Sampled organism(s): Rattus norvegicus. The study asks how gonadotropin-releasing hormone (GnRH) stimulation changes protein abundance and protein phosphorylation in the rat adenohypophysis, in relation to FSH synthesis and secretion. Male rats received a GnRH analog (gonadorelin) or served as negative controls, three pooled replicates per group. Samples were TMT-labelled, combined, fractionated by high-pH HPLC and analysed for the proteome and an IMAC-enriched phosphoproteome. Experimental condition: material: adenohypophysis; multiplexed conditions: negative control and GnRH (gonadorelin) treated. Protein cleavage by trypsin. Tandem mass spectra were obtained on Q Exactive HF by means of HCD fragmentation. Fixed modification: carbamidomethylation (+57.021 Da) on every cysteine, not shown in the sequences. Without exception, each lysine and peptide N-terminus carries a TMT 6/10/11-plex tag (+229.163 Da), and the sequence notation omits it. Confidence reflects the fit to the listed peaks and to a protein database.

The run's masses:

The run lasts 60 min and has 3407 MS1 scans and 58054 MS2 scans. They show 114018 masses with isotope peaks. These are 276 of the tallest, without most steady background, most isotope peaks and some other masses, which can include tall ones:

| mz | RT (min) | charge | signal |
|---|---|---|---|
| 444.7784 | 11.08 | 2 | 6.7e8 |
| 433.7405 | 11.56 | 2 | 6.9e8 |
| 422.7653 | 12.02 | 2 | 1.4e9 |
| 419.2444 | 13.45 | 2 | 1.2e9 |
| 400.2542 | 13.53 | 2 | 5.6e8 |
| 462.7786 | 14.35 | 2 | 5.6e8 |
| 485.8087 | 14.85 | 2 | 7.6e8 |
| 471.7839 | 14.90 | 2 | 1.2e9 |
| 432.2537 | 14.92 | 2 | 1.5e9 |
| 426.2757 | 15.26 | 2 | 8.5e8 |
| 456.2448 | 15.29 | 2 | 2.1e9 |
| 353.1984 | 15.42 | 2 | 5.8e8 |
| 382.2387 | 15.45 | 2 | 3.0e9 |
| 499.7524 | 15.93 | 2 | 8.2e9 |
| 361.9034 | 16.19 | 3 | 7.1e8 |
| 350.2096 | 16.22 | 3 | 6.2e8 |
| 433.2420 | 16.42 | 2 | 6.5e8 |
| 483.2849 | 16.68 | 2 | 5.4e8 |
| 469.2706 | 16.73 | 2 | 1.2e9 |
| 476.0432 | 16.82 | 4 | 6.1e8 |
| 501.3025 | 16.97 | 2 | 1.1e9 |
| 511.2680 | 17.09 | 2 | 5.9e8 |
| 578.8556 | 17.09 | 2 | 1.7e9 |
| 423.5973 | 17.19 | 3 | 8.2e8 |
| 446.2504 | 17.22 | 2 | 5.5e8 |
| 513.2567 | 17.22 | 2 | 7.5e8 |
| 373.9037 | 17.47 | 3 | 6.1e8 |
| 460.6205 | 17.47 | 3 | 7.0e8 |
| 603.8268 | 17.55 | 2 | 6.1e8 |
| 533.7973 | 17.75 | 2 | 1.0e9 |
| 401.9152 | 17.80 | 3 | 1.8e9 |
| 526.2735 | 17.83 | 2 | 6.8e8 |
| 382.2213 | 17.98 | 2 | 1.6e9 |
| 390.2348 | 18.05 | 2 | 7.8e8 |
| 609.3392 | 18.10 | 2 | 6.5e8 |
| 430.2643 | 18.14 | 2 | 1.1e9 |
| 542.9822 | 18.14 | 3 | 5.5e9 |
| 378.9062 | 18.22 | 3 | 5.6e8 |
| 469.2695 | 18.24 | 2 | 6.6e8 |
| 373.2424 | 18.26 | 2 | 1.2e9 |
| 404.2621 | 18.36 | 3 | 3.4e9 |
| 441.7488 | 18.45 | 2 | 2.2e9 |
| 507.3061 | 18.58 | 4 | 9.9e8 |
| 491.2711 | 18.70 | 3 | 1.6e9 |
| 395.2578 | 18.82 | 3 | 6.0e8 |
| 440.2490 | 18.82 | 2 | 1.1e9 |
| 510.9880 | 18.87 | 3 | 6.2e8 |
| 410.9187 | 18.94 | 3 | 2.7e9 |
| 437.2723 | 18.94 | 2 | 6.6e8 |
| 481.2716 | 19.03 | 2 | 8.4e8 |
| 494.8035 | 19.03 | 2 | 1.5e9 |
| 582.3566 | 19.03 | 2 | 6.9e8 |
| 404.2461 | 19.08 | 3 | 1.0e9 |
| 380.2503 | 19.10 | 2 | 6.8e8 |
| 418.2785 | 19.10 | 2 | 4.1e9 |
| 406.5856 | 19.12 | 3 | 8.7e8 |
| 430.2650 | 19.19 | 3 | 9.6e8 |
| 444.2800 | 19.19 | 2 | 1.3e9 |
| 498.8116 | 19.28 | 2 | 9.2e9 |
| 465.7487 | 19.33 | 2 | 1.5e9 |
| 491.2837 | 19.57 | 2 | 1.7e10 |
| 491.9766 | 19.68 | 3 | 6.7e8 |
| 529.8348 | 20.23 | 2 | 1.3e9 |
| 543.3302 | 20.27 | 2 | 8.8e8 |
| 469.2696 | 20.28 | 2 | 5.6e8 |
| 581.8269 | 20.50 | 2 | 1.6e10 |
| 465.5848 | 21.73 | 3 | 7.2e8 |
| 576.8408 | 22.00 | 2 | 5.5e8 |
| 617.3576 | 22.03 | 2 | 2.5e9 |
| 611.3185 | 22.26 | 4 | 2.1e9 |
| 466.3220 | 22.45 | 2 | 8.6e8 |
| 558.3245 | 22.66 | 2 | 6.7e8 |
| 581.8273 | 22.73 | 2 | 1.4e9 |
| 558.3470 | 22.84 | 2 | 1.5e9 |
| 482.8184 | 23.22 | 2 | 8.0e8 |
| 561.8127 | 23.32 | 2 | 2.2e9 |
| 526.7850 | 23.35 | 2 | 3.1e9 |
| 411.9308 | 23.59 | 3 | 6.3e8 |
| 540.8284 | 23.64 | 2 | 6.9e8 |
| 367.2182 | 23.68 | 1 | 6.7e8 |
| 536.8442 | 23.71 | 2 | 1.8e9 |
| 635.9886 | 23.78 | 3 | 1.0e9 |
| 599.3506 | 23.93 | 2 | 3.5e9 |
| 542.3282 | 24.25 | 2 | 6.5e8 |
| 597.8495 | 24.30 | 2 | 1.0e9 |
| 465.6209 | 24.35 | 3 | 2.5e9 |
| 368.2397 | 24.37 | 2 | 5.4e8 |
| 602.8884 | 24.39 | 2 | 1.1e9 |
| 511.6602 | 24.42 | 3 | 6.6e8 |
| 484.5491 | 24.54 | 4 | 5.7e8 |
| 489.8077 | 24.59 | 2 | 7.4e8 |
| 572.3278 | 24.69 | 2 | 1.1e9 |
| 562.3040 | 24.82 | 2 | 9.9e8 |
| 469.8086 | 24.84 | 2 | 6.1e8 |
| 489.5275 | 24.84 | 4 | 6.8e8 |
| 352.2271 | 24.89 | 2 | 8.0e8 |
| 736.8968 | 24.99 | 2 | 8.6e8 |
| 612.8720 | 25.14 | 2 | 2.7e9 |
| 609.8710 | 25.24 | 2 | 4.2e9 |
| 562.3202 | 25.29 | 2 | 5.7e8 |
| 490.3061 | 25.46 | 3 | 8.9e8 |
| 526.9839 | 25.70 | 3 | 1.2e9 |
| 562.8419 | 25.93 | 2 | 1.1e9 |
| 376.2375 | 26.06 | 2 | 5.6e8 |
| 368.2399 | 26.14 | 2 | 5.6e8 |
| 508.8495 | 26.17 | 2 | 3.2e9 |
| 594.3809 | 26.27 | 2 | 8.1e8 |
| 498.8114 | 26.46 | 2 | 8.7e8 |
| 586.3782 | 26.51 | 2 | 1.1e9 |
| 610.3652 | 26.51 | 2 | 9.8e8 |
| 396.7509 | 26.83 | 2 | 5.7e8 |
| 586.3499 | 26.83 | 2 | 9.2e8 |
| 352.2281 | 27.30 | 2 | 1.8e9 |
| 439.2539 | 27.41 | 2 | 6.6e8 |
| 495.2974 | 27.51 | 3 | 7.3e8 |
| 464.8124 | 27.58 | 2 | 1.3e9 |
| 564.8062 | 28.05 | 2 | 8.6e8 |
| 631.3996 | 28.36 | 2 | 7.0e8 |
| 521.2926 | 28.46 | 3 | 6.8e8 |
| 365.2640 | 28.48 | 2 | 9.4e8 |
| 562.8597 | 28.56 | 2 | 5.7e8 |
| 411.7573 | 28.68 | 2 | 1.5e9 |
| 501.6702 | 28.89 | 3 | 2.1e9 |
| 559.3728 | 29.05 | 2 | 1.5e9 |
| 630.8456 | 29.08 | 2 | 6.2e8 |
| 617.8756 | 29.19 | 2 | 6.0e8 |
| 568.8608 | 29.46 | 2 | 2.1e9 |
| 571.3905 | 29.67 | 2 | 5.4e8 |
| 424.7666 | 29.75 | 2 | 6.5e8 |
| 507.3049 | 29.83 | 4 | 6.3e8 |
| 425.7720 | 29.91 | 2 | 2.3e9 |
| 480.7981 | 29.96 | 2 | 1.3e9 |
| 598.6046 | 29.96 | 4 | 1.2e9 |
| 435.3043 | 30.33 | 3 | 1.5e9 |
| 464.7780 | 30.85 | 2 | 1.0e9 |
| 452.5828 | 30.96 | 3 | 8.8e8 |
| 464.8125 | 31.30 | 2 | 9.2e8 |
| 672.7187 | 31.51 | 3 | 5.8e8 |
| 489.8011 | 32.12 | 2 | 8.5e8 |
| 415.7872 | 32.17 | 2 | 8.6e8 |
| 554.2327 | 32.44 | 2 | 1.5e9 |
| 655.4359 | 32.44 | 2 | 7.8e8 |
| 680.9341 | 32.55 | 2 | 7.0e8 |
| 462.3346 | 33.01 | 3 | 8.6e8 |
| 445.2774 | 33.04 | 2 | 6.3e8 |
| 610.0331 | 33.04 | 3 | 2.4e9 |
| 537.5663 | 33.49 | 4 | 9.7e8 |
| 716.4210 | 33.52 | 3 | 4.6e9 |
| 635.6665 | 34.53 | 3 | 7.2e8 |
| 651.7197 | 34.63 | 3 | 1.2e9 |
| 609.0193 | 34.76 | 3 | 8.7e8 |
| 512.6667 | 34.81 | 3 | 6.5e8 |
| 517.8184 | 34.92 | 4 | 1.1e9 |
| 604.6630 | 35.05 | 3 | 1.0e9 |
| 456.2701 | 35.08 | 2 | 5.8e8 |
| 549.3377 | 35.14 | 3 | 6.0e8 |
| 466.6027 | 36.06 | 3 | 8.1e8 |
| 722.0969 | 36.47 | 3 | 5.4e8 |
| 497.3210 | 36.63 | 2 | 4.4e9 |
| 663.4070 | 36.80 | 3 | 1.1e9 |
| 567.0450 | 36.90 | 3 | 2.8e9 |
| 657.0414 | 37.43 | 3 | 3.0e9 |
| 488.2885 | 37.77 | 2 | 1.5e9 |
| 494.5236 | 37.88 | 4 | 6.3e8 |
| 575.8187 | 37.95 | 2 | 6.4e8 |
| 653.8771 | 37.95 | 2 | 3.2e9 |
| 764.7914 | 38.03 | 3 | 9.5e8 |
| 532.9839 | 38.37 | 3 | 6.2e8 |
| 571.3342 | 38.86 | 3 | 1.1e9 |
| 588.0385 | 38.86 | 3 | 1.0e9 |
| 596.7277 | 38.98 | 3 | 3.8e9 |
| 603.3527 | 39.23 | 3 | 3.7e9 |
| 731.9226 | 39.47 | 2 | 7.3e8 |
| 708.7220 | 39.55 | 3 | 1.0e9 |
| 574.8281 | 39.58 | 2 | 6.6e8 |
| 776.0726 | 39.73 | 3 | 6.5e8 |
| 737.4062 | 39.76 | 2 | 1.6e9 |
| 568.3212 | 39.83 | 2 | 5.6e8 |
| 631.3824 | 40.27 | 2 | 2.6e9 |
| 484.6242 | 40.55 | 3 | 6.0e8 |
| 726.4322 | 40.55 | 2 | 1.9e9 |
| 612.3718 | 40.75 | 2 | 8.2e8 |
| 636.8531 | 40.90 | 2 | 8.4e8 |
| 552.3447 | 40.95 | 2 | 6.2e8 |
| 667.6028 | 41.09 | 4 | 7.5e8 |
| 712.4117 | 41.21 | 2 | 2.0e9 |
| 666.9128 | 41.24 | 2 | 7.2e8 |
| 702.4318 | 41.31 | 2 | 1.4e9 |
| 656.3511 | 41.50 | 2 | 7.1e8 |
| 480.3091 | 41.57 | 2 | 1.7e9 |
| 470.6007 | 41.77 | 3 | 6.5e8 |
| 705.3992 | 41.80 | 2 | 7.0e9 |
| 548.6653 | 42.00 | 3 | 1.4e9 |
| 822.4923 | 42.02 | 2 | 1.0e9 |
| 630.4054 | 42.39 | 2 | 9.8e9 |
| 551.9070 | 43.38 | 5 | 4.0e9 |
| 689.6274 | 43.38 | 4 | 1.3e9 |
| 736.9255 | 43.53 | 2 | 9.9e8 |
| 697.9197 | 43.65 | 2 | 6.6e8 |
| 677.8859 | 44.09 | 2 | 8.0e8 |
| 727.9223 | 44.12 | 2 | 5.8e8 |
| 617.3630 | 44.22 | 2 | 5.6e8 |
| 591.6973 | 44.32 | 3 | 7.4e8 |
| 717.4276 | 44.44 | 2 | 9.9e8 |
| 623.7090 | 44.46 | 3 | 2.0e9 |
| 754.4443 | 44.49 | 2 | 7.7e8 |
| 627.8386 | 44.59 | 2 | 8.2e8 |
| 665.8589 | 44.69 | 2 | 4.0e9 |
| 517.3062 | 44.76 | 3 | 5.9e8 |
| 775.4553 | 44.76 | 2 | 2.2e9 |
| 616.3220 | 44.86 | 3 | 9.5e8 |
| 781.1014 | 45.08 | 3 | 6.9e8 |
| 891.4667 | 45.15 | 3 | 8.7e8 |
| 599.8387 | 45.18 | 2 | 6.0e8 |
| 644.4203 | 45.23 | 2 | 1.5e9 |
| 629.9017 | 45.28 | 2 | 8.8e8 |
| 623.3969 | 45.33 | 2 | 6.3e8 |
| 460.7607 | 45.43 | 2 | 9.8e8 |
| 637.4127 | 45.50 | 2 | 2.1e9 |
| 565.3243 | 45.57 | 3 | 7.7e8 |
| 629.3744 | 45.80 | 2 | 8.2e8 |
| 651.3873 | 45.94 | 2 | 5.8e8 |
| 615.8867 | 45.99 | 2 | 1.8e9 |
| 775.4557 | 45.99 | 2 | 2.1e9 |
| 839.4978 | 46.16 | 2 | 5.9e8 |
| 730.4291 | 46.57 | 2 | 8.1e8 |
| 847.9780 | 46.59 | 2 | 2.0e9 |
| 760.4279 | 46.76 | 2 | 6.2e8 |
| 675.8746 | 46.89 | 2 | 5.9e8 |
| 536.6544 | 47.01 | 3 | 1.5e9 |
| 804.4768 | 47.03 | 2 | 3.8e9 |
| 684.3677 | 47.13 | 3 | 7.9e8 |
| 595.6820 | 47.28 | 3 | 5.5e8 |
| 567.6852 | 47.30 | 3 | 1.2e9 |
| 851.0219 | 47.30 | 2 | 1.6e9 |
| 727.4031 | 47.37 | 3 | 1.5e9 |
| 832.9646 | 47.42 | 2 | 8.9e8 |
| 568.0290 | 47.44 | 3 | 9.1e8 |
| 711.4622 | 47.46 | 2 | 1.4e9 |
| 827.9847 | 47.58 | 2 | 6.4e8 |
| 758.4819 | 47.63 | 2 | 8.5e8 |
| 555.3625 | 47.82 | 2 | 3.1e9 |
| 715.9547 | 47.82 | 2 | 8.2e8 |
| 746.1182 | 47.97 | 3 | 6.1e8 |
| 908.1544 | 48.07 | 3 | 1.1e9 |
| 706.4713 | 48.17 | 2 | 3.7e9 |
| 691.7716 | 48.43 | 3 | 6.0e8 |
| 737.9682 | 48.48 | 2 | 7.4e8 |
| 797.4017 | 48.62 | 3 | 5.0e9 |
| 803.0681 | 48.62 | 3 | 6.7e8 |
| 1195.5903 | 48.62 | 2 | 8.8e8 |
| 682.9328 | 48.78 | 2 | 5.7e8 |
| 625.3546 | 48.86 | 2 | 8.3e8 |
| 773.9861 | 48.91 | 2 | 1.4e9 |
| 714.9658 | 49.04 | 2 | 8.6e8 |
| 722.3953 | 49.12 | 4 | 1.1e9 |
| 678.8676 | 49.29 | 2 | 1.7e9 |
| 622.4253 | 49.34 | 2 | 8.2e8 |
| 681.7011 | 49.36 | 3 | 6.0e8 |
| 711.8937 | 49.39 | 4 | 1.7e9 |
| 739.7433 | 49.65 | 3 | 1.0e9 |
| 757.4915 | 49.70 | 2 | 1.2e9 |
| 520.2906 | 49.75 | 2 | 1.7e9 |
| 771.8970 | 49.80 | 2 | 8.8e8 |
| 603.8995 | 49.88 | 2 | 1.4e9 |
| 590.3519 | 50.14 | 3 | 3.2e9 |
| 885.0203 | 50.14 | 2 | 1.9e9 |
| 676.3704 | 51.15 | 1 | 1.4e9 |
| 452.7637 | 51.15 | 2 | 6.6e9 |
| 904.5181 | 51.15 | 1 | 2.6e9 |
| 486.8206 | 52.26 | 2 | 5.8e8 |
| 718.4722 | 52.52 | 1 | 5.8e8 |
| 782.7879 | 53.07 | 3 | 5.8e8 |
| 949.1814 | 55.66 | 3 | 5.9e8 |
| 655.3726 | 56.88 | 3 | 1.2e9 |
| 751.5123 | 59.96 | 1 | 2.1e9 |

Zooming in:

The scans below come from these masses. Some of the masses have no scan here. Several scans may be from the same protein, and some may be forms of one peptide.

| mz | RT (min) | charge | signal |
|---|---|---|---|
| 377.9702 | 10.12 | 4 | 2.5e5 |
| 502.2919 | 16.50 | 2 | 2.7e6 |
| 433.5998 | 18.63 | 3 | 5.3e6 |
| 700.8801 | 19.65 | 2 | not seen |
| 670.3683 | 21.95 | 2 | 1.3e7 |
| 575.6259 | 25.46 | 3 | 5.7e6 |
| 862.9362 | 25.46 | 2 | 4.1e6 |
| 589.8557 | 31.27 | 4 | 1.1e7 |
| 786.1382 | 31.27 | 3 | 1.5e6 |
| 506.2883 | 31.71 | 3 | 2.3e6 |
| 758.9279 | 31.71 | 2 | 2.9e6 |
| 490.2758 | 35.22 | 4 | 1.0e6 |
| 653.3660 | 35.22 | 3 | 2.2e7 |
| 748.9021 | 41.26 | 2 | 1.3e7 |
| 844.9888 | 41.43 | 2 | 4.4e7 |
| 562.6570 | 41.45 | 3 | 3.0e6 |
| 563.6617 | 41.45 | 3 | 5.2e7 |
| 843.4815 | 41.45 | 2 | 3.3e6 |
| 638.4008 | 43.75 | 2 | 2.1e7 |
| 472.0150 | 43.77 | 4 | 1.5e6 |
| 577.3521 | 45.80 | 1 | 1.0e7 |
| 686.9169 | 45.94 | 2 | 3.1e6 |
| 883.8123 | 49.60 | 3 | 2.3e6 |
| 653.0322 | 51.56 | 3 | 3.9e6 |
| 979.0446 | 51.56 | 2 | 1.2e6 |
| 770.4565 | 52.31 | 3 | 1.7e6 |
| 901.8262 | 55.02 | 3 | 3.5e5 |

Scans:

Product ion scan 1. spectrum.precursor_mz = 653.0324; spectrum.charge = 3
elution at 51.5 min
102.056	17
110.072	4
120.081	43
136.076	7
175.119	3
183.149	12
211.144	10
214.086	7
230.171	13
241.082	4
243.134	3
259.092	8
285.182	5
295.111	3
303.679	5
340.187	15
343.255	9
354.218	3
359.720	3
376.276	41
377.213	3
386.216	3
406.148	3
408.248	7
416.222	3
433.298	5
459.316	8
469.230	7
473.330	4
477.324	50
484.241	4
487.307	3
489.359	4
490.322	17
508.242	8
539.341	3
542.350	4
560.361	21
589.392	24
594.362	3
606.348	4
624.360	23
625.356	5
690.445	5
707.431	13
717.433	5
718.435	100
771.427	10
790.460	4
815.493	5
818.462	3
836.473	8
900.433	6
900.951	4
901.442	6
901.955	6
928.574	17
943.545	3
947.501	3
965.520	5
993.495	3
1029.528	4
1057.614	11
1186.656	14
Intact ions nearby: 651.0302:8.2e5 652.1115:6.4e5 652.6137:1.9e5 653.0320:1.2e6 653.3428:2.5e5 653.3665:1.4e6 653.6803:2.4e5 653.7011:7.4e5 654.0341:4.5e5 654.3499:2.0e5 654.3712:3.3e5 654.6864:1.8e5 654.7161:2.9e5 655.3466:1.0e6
Likeliest peptide: LFVEPLEEFM(+15.99)TK - 99%
Ions assigned: 102.06 [E immonium] | 120.08 [F immonium] | 183.15 [int(PL-CO)] | 211.14 [int(PL)] | 230.17 [whole tag] | 241.08 [int(EE-H2O)] | 243.13 [int(LE)] | 259.09 [int(EE)] | 295.11 [int(FM(+15.99))] | 303.68 [y3-H2O++] | 340.19 [int(EPL)] | 343.26 [b1] | 354.22 [y4-CH4SO++] | 376.28 [y1] | 377.21 [y4-H2O++] | 386.22 [y4++] | 459.32 [y2-H2O] | 469.23 [int(EPLE)] | 477.32 [y2] | 490.32 [b2] | 560.36 [y3-CH4SO] | 589.39 [b3] | 606.35 [y3-H2O] | 624.36 [y3] | 690.45 [a4] | 707.43 [y4-CH4SO] | 718.44 [b4] | 771.43 [y4] | 815.49 [b5] | 836.47 [y5-CH4SO] | 928.57 [b6] | 965.52 [y6-CH4SO] | 1057.61 [b7] | 1186.66 [b8]

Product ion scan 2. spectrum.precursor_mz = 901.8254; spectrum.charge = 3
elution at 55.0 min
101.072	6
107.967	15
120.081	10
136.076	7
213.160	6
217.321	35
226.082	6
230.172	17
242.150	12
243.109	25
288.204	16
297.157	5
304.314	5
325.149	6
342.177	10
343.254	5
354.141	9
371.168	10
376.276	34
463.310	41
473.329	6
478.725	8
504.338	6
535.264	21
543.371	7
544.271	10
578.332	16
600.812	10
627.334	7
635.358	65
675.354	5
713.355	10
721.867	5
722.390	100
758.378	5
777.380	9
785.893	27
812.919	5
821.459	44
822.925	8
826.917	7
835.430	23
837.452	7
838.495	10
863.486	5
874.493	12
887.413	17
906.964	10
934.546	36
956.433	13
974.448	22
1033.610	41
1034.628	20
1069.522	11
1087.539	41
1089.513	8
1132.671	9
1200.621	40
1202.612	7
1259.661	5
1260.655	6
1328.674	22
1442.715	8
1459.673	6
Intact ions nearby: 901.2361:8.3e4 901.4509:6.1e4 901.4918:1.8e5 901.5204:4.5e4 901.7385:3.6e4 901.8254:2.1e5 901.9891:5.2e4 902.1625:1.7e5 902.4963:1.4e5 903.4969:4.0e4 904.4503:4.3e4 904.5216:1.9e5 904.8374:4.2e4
Likeliest peptide: YSFMESLLQNQVVLVSGDSK selected as M+1 - 99%
Ions assigned: 101.07 [Q immonium] | 120.08 [F immonium] | 136.08 [Y immonium] | 213.16 [int(VL)] | 230.17 [whole tag] | 242.15 [int(LQ)] | 243.11 [int(QN)] | 342.18 [int(NQV)] | 371.17 [int(QNQ)] | 376.28 [y1] | 463.31 [y2] | 578.33 [y3] | 627.33 [b3] | 635.36 [y4] | 722.39 [y5] | 758.38 [b4] | 821.46 [y6] | 887.41 [b5] | 934.55 [y7] | 956.43 [b6-H2O] | 974.45 [b6] | 1033.61 [y8] | 1069.52 [b7-H2O] | 1087.54 [b7] | 1132.67 [y9] | 1200.62 [b8] | 1328.67 [b9] | 1442.72 [b10]

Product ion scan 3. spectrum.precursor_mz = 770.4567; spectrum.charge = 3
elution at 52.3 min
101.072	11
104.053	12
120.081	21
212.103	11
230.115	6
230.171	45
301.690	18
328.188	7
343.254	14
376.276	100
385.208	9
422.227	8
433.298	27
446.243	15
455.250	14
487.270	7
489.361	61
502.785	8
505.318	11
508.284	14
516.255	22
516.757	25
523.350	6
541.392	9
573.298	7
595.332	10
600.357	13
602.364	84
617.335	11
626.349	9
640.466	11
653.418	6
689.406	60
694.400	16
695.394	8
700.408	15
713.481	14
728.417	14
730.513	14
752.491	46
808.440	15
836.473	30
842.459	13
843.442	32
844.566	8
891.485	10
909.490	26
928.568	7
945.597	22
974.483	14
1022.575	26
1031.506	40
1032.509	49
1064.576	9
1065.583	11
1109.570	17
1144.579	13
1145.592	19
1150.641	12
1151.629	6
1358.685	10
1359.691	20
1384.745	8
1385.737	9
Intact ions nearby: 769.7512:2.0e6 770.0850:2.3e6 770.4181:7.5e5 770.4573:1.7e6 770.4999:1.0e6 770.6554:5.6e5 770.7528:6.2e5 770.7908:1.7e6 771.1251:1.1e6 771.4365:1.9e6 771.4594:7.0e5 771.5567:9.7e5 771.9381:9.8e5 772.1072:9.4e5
Likeliest peptide: TYTVNTLQTLTNQLLK - 99%
Ions assigned: 101.07 [Q immonium] | 230.17 [whole tag] | 376.28 [y1] | 489.36 [y2] | 595.33 [b3] | 694.40 [b4] | 713.48 [y4-NH3] | 730.51 [y4] | 808.44 [b5] | 891.49 [b6-H2O] | 909.49 [b6] | 928.57 [y6-NH3] | 945.60 [y6] | 1022.58 [b7] | 1150.64 [b8]
Probably mixed in: EQLQDMGLVDLFSPEK, 3+, precursor 769.75. Ions: 487.27 [b2] | 505.32 [y2] | 600.36 [b3] | 689.41 [y4] | 728.42 [b4] | 836.47 [y5] | 843.44 [b5] | 974.48 [b6] | 1031.51 [b7] | 1358.69 [b10]

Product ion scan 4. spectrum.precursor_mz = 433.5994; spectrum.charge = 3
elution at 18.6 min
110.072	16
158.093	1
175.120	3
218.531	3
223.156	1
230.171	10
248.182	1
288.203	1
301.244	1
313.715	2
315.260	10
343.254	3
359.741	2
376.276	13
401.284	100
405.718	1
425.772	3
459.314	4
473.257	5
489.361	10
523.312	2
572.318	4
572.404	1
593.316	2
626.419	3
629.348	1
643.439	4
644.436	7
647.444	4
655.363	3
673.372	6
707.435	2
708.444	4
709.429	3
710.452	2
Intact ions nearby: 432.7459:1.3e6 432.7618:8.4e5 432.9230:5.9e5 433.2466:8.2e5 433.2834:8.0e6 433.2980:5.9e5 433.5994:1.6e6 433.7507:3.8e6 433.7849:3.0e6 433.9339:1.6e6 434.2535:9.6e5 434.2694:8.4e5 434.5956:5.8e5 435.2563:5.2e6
Likeliest peptide: NVTEHLK - 80% / EQVSHLK - 5%
Ions assigned for the first candidate: 110.07 [H immonium] | 230.17 [whole tag] | 313.72 [y3++] | 376.28 [y1] | 405.72 [b5++] | 489.36 [y2] | 626.42 [y3] | 655.36 [b4-H2O] | 673.37 [b4]

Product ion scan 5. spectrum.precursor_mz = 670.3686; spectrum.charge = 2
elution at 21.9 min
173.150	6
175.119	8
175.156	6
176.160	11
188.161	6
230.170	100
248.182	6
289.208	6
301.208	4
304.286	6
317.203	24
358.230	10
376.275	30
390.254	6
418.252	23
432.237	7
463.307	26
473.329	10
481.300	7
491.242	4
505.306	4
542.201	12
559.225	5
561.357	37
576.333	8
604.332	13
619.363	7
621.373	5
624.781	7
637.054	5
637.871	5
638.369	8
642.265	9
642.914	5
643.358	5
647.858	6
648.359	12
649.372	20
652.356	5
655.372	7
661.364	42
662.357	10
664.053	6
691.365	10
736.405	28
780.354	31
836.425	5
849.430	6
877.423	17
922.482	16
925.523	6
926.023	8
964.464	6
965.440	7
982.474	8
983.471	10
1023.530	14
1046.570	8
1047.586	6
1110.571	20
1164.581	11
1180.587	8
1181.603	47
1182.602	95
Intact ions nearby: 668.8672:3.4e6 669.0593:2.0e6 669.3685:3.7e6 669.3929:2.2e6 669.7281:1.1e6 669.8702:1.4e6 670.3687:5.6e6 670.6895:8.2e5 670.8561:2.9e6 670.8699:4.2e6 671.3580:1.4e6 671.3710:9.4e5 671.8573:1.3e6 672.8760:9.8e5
Likeliest peptide: STWSGESK - 99%
Ions assigned: 230.17 [whole tag] | 289.21 [a1] | 317.20 [b1] | 376.28 [y1] | 390.25 [a2] | 418.25 [b2] | 463.31 [y2] | 576.33 [a3] | 604.33 [b3] | 649.37 [y4] | 661.36 [parent-H2O++] | 691.37 [b4] | 736.41 [y5] | 849.43 [a6] | 877.42 [b6] | 922.48 [y6] | 964.46 [b7] | 1023.53 [y7]

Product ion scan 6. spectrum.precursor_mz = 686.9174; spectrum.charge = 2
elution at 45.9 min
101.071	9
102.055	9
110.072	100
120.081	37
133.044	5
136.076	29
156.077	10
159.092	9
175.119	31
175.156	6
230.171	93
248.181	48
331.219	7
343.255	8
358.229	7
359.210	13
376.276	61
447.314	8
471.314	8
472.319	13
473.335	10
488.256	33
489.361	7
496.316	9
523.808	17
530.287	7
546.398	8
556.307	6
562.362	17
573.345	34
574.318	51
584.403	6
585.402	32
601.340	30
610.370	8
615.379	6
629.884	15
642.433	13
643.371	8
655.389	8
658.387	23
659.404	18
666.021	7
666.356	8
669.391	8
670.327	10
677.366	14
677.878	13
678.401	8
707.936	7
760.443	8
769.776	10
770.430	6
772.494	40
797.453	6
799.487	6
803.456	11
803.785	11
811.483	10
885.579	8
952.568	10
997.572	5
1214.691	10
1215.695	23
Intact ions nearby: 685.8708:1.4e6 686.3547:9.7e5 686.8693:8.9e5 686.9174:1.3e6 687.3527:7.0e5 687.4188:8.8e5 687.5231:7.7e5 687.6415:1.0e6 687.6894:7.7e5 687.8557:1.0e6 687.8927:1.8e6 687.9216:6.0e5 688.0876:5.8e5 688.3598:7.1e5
Likeliest peptide: EELPIWK - 98%
Ions assigned: 102.06 [E immonium] | 159.09 [W immonium] | 230.17 [whole tag] | 331.22 [a1] | 359.21 [b1] | 376.28 [y1] | 488.26 [b2] | 562.36 [y2] | 573.35 [a3] | 601.34 [b3] | 678.40 [parent-NH3++] | 772.49 [y4] | 811.48 [b5] | 885.58 [y5]

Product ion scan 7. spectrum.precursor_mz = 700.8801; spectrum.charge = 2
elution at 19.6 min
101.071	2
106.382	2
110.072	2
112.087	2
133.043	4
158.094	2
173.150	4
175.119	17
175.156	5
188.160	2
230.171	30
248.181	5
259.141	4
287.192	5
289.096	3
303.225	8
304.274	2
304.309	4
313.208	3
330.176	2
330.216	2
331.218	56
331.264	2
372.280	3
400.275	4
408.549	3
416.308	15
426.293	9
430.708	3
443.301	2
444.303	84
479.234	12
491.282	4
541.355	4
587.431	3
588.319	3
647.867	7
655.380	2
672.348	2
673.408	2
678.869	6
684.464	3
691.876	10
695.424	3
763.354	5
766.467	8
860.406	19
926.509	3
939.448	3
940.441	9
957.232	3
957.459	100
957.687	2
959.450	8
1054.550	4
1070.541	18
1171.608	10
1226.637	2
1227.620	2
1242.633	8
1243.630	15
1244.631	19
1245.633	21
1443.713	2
Likeliest peptide: TLPPGACQATR - 99%
Ions assigned: 101.07 [Q immonium] | 112.09 [R-NH3 immonium] | 133.04 [C(cam) immonium] | 158.09 [y1-NH3] | 175.12 [y1] | 230.17 [whole tag] | 259.14 [y2-NH3] | 289.10 [int(CQ)] | 303.23 [a1] | 330.18 [y3-NH3] | 331.22 [b1] | 416.31 [a2] | 426.29 [b2-H2O] | 430.71 [y8++] | 444.30 [b2] | 479.23 [y9++] | 541.36 [b3] | 691.88 [parent-H2O++] | 695.42 [b5] | 763.35 [y7] | 766.47 [b6] | 860.41 [y8] | 939.45 [y9-H2O] | 940.44 [y9-NH3] | 957.46 [y9] | 1054.55 [b8] | 1070.54 [y10] | 1226.64 [b10]

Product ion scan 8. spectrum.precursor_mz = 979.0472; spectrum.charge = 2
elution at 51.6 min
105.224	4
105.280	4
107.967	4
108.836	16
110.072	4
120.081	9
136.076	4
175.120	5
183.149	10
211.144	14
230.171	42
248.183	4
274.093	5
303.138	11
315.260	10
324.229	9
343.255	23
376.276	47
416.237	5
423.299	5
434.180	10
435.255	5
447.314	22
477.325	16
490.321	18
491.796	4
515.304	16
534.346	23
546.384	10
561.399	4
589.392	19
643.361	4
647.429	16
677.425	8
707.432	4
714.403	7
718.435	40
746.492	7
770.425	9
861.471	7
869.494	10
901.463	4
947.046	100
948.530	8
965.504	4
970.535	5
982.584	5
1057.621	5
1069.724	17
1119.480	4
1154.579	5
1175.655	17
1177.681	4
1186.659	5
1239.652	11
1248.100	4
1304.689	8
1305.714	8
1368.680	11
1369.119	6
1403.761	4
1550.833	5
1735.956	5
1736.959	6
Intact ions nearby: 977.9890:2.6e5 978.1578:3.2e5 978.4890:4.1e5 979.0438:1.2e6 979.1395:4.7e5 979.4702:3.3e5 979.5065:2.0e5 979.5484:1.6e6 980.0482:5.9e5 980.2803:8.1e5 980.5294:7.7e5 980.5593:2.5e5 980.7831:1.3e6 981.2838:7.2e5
Same neutral mass as scan 1, at another charge and at about the same time. The peaks in common include scan 1's b1, b2, b3, b4, b7, b8, y1 and y2.
Likeliest peptide: LFVEPLEEFM(+15.99)TK - 99%
Ions assigned: 120.08 [F immonium] | 230.17 [whole tag] | 315.26 [a1] | 343.26 [b1] | 376.28 [y1] | 477.33 [y2] | 490.32 [b2] | 561.40 [a3] | 589.39 [b3] | 707.43 [y4-CH4SO] | 718.44 [b4] | 947.05 [parent-CH4SO++] | 970.54 [parent-NH3++] | 1057.62 [b7] | 1175.66 [y8-CH4SO] | 1186.66 [b8] | 1239.65 [y8] | 1304.69 [y9-CH4SO] | 1403.76 [y10-CH4SO] | 1550.83 [y11-CH4SO]

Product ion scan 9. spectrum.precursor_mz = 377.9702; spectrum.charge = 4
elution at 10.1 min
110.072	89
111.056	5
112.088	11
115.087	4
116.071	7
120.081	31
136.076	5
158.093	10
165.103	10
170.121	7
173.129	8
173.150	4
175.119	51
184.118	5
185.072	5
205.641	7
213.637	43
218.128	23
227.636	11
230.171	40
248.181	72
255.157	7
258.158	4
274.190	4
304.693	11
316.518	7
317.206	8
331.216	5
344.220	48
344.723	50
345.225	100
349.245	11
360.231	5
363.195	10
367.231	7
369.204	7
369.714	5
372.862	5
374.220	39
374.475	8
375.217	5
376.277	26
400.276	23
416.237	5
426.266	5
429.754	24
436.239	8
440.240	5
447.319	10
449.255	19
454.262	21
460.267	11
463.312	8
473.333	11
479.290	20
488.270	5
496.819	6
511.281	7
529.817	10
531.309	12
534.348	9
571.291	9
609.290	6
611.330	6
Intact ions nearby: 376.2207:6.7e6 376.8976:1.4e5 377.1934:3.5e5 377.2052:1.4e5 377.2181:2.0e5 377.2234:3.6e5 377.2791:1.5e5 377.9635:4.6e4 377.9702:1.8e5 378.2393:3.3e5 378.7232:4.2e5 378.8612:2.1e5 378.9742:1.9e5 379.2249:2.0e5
Likeliest peptide: TEAHGLHSAK - 40%
Ions assigned: 110.07 [H immonium] | 230.17 [whole tag] | 331.22 [b1] | 363.20 [b5++] | 376.28 [y1] | 447.32 [y2] | 460.27 [b2] | 488.27 [b7++] | 531.31 [b3] | 534.35 [y3]

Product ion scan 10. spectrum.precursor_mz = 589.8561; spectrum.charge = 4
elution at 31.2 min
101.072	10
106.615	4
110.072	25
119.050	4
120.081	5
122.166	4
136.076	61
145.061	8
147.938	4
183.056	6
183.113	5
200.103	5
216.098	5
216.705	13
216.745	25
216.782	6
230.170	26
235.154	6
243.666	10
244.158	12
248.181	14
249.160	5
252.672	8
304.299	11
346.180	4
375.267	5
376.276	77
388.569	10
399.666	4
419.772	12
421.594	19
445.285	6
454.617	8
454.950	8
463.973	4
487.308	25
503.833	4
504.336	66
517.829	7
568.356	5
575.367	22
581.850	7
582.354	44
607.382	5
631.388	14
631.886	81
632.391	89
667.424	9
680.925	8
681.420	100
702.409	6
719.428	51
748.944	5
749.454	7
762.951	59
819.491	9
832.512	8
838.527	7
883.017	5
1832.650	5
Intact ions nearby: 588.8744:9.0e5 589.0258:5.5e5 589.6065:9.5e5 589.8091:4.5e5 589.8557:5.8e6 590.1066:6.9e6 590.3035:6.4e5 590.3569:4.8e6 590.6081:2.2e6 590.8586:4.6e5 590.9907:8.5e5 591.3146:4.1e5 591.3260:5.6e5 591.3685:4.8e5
Likeliest peptide: NKHPVEVVYLSGAQK - 99%
Ions assigned: 101.07 [Q immonium] | 110.07 [H immonium] | 136.08 [Y immonium] | 145.06 [int(SG)] | 200.10 [int(AQ)] | 216.10 [int(SGA)] | 230.17 [whole tag] | 244.16 [y2-NH3++] | 252.67 [y2++] | 376.28 [y1] | 388.57 [b6+++] | 419.77 [b3++] | 421.59 [b7+++] | 454.62 [b8+++] | 454.95 [b8+++ isotope] | 487.31 [y2-NH3] | 504.34 [y2] | 517.83 [b5++] | 575.37 [y3] | 582.35 [b6++] | 631.89 [b7++] | 632.39 [y4] | 681.42 [b8++] | 702.41 [y5-NH3] | 719.43 [y5] | 762.95 [b9++] | 819.49 [b10++] | 832.51 [y6] | 838.53 [b3] | 883.02 [b12-NH3++]

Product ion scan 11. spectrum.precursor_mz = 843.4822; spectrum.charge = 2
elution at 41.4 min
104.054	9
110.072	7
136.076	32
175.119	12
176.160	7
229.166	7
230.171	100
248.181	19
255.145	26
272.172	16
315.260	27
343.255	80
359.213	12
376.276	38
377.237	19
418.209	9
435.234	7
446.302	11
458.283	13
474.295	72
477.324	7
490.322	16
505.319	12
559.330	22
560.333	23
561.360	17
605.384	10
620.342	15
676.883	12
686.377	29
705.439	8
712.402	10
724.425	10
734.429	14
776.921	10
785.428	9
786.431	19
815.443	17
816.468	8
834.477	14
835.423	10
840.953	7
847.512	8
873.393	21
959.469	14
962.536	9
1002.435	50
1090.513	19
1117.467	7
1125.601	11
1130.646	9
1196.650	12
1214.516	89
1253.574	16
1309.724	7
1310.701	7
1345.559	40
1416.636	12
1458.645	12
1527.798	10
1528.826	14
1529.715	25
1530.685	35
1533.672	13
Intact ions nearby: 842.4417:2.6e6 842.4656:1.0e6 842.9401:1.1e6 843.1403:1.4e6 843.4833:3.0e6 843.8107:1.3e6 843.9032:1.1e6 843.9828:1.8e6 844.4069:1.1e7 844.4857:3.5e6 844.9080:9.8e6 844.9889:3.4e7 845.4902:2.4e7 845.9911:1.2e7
Likeliest peptide: FIAYQETVEK - 99%
Ions assigned: 136.08 [Y immonium] | 230.17 [whole tag] | 376.28 [y1] | 377.24 [b1] | 490.32 [b2] | 505.32 [y2] | 561.36 [b3] | 705.44 [y4] | 724.43 [b4] | 816.47 [y5-H2O] | 834.48 [y5] | 962.54 [y6] | 1125.60 [y7] | 1309.72 [y9]
Probably mixed in: LMPDEGSMYYPR, 2+, precursor 844.41. Ions: 175.12 [y1] | 272.17 [y2] | 435.23 [y3] | 474.30 [b2] | 686.38 [b4] | 873.39 [y7] | 959.47 [b7] | 1002.44 [y8] | 1090.51 [b8] | 1117.47 [y9] | 1214.52 [y10] | 1253.57 [b9] | 1345.56 [y11] | 1416.64 [b10]

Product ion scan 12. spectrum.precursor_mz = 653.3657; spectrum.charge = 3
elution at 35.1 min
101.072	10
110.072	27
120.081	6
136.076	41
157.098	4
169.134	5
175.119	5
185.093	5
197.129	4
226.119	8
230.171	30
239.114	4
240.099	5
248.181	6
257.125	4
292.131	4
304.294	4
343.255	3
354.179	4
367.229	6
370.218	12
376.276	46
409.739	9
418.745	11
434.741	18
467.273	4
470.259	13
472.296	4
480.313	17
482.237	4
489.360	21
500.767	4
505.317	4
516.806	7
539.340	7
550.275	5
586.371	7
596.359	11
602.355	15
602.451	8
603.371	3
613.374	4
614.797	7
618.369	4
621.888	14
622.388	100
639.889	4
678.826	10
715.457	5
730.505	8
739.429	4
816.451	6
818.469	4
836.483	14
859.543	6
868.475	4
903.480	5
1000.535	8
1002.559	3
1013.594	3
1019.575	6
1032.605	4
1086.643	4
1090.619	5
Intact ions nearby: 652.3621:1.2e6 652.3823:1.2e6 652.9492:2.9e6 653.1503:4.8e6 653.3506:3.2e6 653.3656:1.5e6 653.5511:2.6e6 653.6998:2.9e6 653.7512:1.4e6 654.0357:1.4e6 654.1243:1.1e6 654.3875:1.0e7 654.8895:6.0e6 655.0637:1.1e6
Likeliest peptide: TGTLHEACEQLLK - 99%
Ions assigned: 101.07 [Q immonium] | 110.07 [H immonium] | 230.17 [whole tag] | 370.22 [b5++] | 376.28 [y1] | 434.74 [b6++] | 470.26 [b7++] | 489.36 [y2] | 550.28 [b8++] | 602.45 [y3] | 614.80 [b9++] | 678.83 [b10++] | 730.51 [y4] | 739.43 [b5] | 859.54 [y5] | 868.48 [b6] | 1002.56 [y6-NH3] | 1019.58 [y6] | 1090.62 [y7]

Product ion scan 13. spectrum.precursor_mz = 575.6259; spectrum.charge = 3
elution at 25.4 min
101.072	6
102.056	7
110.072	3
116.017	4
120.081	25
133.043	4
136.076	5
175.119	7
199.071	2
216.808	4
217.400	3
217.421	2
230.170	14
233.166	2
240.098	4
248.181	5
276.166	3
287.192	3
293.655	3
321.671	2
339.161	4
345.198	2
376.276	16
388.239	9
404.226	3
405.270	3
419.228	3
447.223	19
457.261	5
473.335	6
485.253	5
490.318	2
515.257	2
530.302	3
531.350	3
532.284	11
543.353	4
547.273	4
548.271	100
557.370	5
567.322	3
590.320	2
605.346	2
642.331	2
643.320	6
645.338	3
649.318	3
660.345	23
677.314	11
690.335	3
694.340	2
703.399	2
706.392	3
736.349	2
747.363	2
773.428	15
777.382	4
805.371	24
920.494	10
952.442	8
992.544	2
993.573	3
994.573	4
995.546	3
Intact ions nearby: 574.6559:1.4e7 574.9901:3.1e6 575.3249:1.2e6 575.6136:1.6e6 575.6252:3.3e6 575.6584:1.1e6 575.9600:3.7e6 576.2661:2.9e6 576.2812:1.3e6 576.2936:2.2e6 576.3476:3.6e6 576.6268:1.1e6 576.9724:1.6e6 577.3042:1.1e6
Likeliest peptide: SACEQFIQQQTR - 99%
Ions assigned: 101.07 [Q immonium] | 102.06 [E immonium] | 120.08 [F immonium] | 133.04 [C(cam) immonium] | 175.12 [y1] | 230.17 [whole tag] | 276.17 [y2] | 321.67 [y5-H2O++] | 388.24 [b2] | 404.23 [y3] | 515.26 [y4-NH3] | 532.28 [y4] | 548.27 [b3] | 642.33 [y5-H2O] | 643.32 [y5-NH3] | 649.32 [a4] | 660.35 [y5] | 677.31 [b4] | 773.43 [y6] | 777.38 [a5] | 805.37 [b5] | 920.49 [y7] | 952.44 [b6]

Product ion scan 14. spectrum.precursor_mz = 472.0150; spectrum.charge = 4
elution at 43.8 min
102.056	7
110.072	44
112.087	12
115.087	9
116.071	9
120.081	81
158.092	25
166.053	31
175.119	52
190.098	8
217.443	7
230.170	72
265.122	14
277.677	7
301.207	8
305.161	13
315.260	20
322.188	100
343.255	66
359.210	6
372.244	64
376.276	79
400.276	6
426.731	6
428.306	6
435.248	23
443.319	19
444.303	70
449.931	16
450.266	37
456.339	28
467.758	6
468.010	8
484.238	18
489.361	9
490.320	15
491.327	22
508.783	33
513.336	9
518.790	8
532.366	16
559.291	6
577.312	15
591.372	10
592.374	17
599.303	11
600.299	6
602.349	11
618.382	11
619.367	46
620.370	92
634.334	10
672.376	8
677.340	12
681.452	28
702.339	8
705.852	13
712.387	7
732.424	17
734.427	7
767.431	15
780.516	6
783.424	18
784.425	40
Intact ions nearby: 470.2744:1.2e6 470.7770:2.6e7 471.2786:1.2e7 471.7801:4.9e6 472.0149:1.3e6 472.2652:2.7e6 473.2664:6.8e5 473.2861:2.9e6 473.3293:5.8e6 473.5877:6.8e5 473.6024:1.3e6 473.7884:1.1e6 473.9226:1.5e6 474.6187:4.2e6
Likeliest peptide: no confident match

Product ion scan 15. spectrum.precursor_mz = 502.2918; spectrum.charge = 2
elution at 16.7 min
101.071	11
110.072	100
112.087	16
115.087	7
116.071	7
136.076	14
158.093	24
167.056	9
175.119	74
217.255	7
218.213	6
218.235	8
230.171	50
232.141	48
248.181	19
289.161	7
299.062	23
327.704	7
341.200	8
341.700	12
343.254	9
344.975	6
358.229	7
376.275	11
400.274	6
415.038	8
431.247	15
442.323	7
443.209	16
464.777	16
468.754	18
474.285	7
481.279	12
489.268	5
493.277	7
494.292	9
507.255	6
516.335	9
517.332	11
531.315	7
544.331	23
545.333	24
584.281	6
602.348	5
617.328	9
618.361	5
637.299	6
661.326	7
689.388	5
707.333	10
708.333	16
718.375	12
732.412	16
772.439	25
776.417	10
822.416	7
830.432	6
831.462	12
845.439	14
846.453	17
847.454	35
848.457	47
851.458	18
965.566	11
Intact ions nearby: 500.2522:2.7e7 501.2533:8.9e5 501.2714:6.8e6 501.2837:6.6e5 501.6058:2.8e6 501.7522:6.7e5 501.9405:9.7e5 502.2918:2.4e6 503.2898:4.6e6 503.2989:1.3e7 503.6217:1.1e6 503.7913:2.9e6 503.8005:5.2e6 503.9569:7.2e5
Likeliest peptide: LVSQDGR - 85%
Ions assigned: 101.07 [Q immonium] | 112.09 [R-NH3 immonium] | 158.09 [y1-NH3] | 175.12 [y1] | 230.17 [whole tag] | 232.14 [y2] | 343.25 [b1] | 442.32 [b2] | 661.33 [y6] | 772.44 [b5]

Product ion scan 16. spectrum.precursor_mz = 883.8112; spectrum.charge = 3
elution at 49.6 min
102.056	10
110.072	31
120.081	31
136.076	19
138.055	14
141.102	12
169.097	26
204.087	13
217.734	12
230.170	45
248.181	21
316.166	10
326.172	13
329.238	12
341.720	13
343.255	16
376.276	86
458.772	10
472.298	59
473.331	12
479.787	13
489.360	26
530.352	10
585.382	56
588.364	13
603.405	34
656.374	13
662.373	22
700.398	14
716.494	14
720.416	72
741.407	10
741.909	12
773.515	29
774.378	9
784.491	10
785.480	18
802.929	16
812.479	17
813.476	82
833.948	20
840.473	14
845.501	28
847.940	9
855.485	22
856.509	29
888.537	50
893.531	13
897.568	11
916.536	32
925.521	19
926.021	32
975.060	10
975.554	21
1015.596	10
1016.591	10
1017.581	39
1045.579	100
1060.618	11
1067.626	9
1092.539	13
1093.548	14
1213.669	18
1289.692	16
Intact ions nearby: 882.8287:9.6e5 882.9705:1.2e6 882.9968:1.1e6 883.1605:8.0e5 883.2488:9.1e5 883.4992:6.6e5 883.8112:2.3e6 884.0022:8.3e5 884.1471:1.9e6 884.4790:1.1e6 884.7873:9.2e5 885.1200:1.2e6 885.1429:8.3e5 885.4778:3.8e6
Likeliest peptide: IELPYAEPAFGSQEN(+0.98)GLNIK - 99%
Ions assigned: 102.06 [E immonium] | 120.08 [F immonium] | 136.08 [Y immonium] | 141.10 [int(PA-CO)] | 169.10 [int(PA)] | 230.17 [whole tag] | 316.17 [int(PAF)] | 343.26 [b1] | 376.28 [y1] | 472.30 [b2] | 489.36 [y2] | 585.38 [b3] | 603.41 [y3] | 716.49 [y4] | 773.52 [y5] | 802.93 [y13++] | 845.50 [b5] | 888.54 [y6] | 916.54 [b6] | 1017.58 [y7] | 1045.58 [b7] | 1213.67 [b9] | 1289.69 [y10]

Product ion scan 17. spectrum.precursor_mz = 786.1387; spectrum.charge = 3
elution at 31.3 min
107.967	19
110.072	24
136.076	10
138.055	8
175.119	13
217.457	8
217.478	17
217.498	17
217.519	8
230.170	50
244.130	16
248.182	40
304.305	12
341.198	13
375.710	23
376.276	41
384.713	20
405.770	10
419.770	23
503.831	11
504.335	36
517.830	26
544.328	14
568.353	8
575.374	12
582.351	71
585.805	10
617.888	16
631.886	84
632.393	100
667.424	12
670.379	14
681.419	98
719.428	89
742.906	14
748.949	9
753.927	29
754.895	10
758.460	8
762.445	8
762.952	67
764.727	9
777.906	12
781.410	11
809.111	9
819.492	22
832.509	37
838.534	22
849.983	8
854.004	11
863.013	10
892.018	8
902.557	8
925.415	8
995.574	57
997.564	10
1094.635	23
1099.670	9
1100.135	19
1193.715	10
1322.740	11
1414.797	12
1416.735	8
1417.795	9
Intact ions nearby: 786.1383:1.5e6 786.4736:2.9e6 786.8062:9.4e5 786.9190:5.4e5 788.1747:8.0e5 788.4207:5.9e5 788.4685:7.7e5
Same neutral mass as scan 10, at another charge and at about the same time. The peaks in common include that scan's b9++, b10++, y1, y2, y3, y4, y5 and y6.
Likeliest peptide: NKHPVEVVYLSGAQK - 99%
Ions assigned: 110.07 [H immonium] | 136.08 [Y immonium] | 230.17 [whole tag] | 376.28 [y1] | 419.77 [b3++] | 504.34 [y2] | 517.83 [b5++] | 575.37 [y3] | 582.35 [b6++] | 631.89 [b7++] | 632.39 [y4] | 681.42 [b8++] | 719.43 [y5] | 762.95 [b9++] | 819.49 [b10++] | 832.51 [y6] | 838.53 [b3] | 854.00 [b11-H2O++] | 863.01 [b11++] | 995.57 [y7] | 1094.64 [y8] | 1193.72 [y9] | 1322.74 [y10]

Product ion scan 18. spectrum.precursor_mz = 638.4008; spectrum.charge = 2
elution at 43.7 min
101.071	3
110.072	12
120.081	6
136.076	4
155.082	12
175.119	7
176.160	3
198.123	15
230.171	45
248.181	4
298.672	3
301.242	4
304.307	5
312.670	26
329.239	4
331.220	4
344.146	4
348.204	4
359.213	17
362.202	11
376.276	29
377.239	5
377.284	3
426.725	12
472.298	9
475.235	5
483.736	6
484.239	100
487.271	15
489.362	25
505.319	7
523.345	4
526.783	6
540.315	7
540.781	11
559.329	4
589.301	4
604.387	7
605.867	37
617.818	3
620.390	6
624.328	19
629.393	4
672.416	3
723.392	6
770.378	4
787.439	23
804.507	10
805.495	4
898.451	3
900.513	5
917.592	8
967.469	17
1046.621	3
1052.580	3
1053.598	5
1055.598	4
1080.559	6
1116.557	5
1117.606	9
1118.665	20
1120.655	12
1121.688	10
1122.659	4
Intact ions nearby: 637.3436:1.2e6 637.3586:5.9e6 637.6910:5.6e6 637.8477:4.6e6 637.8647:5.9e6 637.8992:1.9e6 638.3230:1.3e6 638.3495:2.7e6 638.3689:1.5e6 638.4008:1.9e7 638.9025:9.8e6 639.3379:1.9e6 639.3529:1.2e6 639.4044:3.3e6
Likeliest peptide: EISLDLK - 65% / ELSLDLK - 30%
Ions assigned for the first candidate: 230.17 [whole tag] | 331.22 [a1] | 359.21 [b1] | 376.28 [y1] | 472.30 [b2] | 489.36 [y2] | 559.33 [b3] | 604.39 [y3] | 629.39 [parent-H2O++] | 672.42 [b4] | 787.44 [b5] | 804.51 [y5] | 900.51 [b6] | 917.59 [y6]

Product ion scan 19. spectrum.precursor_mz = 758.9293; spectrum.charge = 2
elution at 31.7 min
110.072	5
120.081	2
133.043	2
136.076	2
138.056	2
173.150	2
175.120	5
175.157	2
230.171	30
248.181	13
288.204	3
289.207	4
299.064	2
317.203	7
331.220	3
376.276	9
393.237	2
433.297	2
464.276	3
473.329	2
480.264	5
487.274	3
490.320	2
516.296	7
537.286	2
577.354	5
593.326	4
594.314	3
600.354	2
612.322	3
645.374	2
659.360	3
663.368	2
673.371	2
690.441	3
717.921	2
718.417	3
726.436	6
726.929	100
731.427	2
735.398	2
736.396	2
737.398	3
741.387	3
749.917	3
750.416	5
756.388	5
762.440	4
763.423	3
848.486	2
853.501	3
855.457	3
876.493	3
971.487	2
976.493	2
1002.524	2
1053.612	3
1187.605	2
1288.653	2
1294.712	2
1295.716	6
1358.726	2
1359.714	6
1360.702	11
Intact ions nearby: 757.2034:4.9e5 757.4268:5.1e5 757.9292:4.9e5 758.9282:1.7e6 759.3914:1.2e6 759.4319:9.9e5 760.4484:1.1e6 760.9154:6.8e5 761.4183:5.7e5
Likeliest peptide: SM(+15.99)SLYLSNK - 90%
Ions assigned: 136.08 [Y immonium] | 230.17 [whole tag] | 289.21 [a1] | 317.20 [b1] | 376.28 [y1] | 487.27 [b3-CH4SO] | 490.32 [y2] | 577.35 [y3] | 600.35 [b4-CH4SO] | 690.44 [y4] | 726.93 [parent-CH4SO++] | 749.92 [parent-H2O++] | 750.42 [parent-NH3++] | 763.42 [b5-CH4SO] | 853.50 [y5] | 1053.61 [y7]

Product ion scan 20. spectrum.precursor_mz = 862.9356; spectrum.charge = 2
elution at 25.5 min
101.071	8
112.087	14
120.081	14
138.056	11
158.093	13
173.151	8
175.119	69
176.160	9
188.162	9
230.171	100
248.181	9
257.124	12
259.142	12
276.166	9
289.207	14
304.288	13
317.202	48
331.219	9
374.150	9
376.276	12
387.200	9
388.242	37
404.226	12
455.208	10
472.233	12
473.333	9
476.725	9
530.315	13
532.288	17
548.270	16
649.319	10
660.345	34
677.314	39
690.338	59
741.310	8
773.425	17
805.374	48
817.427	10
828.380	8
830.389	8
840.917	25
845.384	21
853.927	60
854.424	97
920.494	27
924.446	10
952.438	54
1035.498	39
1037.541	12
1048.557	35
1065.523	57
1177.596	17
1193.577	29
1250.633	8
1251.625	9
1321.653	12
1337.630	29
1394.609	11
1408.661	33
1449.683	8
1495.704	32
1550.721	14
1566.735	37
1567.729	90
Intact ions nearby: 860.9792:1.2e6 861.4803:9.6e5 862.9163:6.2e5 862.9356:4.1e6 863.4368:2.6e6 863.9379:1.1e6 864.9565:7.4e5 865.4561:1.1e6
Same neutral mass as scan 13, in a different charge state and at about the same time. Recurring here: scan 13's b6, y1, y2, y3, y4, y5, y6 and y7.
Likeliest peptide: SACEQFIQQQTR - 99%
Ions assigned: 101.07 [Q immonium] | 112.09 [R-NH3 immonium] | 120.08 [F immonium] | 158.09 [y1-NH3] | 175.12 [y1] | 230.17 [whole tag] | 257.12 [int(QQ)] | 259.14 [y2-NH3] | 276.17 [y2] | 289.21 [a1] | 317.20 [b1] | 387.20 [y3-NH3] | 388.24 [b2] | 404.23 [y3] | 532.29 [y4] | 548.27 [b3] | 649.32 [a4] | 660.35 [y5] | 677.31 [b4] | 773.43 [y6] | 805.37 [b5] | 853.93 [parent-H2O++] | 854.42 [parent-NH3++] | 920.49 [y7] | 924.45 [a6] | 952.44 [b6] | 1048.56 [y8] | 1065.52 [b7] | 1177.60 [y9] | 1193.58 [b8] | 1321.65 [b9] | 1337.63 [y10] | 1408.66 [y11] | 1449.68 [b10]

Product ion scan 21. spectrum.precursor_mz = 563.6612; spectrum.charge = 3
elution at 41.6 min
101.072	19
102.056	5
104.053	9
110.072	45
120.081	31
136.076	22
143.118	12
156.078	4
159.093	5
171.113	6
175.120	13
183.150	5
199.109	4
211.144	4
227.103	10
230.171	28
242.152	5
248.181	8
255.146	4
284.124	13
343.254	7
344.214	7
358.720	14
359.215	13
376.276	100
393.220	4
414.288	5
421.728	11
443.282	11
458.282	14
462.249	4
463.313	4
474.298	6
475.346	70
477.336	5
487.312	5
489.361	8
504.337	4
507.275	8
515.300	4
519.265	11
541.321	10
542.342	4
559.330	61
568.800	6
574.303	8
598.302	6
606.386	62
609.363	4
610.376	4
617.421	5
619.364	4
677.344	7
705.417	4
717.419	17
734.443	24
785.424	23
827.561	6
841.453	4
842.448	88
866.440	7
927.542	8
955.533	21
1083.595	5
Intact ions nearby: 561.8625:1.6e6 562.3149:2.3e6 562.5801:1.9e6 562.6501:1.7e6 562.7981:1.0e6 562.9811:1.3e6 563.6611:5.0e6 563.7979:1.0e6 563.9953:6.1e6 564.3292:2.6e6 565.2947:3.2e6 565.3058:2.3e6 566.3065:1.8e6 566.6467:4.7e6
Likeliest peptide: EVTPEGLQMVK - 99%
Ions assigned: 101.07 [Q immonium] | 102.06 [E immonium] | 104.05 [M immonium] | 143.12 [int(GL-CO)] | 171.11 [int(GL)] | 199.11 [int(TP)] | 227.10 [int(PE)] | 230.17 [whole tag] | 242.15 [int(LQ)] | 284.12 [int(PEG)] | 359.22 [b1] | 376.28 [y1] | 458.28 [b2] | 475.35 [y2] | 541.32 [b3-H2O] | 559.33 [b3] | 606.39 [y3] | 717.42 [y4-NH3] | 734.44 [y4] | 785.42 [b5] | 842.45 [b6] | 927.54 [a7] | 955.53 [b7] | 1083.60 [b8]

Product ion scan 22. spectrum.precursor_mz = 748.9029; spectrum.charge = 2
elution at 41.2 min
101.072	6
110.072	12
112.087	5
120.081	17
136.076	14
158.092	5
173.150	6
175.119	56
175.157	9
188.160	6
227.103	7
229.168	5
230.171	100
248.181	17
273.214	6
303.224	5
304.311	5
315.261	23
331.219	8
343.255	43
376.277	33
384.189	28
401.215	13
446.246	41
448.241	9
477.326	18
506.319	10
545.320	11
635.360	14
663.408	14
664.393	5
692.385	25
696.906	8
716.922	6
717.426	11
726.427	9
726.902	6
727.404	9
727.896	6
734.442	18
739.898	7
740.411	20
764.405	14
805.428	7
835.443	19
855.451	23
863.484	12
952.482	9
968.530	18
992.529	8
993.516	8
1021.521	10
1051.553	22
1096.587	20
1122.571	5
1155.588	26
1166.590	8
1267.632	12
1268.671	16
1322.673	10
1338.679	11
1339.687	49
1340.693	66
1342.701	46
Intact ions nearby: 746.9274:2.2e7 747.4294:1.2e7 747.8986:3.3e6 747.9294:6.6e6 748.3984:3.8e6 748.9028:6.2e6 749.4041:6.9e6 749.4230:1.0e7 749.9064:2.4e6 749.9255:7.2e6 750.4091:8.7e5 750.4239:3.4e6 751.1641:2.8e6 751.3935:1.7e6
Likeliest peptide: TDVFYLQPER - 99%
Ions assigned: 101.07 [Q immonium] | 112.09 [R-NH3 immonium] | 120.08 [F immonium] | 136.08 [Y immonium] | 158.09 [y1-NH3] | 175.12 [y1] | 230.17 [whole tag] | 303.22 [a1] | 331.22 [b1] | 384.19 [y3-NH3] | 401.22 [y3] | 446.25 [b2] | 545.32 [b3] | 664.39 [a4] | 692.39 [b4] | 739.90 [parent-H2O++] | 805.43 [y6] | 855.45 [b5] | 952.48 [y7] | 968.53 [b6] | 1051.55 [y8] | 1096.59 [b7] | 1166.59 [y9] | 1322.67 [b9]
Probably mixed in: IYEEAWTK, 2+, precursor 749.42. Ions: 376.28 [y1] | 477.33 [y2] | 506.32 [b2] | 635.36 [b3] | 663.41 [y3] | 734.44 [y4] | 764.41 [b4] | 835.44 [b5] | 863.48 [y5] | 992.53 [y6] | 1021.52 [b6] | 1122.57 [b7] | 1155.59 [y7]

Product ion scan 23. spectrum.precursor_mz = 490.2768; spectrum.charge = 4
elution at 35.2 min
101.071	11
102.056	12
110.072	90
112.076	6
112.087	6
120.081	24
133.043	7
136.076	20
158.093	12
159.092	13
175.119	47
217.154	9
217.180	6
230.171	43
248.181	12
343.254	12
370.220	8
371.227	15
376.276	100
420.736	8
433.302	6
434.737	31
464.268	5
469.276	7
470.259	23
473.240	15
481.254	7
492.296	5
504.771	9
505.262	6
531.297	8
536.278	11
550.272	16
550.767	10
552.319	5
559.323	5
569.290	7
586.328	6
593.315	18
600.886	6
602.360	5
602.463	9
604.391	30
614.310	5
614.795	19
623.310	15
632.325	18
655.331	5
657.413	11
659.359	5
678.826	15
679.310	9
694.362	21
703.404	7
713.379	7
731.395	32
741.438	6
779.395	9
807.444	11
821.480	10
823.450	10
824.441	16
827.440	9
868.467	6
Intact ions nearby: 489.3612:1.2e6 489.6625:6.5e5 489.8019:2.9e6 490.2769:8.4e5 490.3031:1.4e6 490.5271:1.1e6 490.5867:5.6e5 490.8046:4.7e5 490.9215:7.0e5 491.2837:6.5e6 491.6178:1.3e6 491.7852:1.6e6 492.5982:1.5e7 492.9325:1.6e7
Same neutral mass as scan 12, at another charge and at about the same time. Recurring here: that scan's b5++, b6, b6++, b7++, b8++, b9++, b10++ and y1.
Likeliest peptide: TGTLHEACEQLLK - 99%
Ions assigned: 101.07 [Q immonium] | 102.06 [E immonium] | 110.07 [H immonium] | 133.04 [C(cam) immonium] | 230.17 [whole tag] | 370.22 [b5++] | 376.28 [y1] | 434.74 [b6++] | 470.26 [b7++] | 550.27 [b8++] | 602.36 [b4] | 614.80 [b9++] | 678.83 [b10++] | 868.47 [b6]

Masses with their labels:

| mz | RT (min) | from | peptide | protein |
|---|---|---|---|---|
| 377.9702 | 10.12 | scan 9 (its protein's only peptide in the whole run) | TEAHGLHSAK (only a guess) | Zc2hc1c, if the peptide is right (rests on one peptide) |
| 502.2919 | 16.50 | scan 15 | LVSQDGR | Ncl |
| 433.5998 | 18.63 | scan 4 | NVTEHLK (uncertain) | Zmym4, if the peptide is right |
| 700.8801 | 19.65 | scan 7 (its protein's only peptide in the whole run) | TLPPGACQATR | Wfdc1 (rests on one peptide) |
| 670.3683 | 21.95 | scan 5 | STWSGESK | Ncl |
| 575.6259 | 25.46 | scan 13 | SACEQFIQQQTR | Cog3 |
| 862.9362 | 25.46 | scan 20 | SACEQFIQQQTR | Cog3 |
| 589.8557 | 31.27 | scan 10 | NKHPVEVVYLSGAQK | Dhx32 |
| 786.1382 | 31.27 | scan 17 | NKHPVEVVYLSGAQK | Dhx32 |
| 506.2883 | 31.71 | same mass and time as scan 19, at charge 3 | SM(+15.99)SLYLSNK | Cog3 |
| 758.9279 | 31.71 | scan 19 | SM(+15.99)SLYLSNK | Cog3 |
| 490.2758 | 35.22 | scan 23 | TGTLHEACEQLLK | Cog3 |
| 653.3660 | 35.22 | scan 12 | TGTLHEACEQLLK | Cog3 |
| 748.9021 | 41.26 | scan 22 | TDVFYLQPER | Zmym4 |
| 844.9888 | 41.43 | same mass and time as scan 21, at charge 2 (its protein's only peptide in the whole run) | EVTPEGLQMVK | Paics (rests on one peptide) |
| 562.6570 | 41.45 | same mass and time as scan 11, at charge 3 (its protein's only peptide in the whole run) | FIAYQETVEK | Heatr3 (rests on one peptide) |
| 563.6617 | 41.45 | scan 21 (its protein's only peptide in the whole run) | EVTPEGLQMVK | Paics (rests on one peptide) |
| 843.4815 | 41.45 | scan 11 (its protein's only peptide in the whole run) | FIAYQETVEK | Heatr3 (rests on one peptide) |
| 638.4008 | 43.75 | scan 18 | EISLDLK (I or L uncertain) | Cog3 |
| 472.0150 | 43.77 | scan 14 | unknown | - |
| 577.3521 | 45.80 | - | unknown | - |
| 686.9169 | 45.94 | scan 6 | EELPIWK | Dhx32 |
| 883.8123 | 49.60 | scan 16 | IELPYAEPAFGSQEN(+0.98)GLNIK | Dhx32 |
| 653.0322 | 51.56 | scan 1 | LFVEPLEEFM(+15.99)TK | Cog3 |
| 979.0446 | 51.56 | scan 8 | LFVEPLEEFM(+15.99)TK | Cog3 |
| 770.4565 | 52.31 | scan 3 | TYTVNTLQTLTNQLLK | Cog3 |
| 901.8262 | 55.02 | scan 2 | YSFMESLLQNQVVLVSGDSK selected as M+1 | Dhx32 |

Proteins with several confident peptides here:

- Scans 1, 3, 8, 12, 13, 18, 19, 20 and 23: 6 peptides of Conserved oligomeric Golgi complex subunit 3 (Cog3, A0ABK0LEZ8). These scans cover residues 235-247, 331-346, 700-706, 761-784 and 833-841 of its 887 residues.
- Scans 2, 6, 10, 16 and 17: 4 peptides of Putative pre-mRNA-splicing factor ATP-dependent RNA helicase DHX32 (Dhx32, A6HX39). These scans cover residues 67-73, 76-95, 246-260 and 606-625 of its 751 residues.
- Scans 5 and 15: 2 peptides of Nucleolin (Ncl, P13383). These scans cover residues 425-431 and 482-489 of its 713 residues.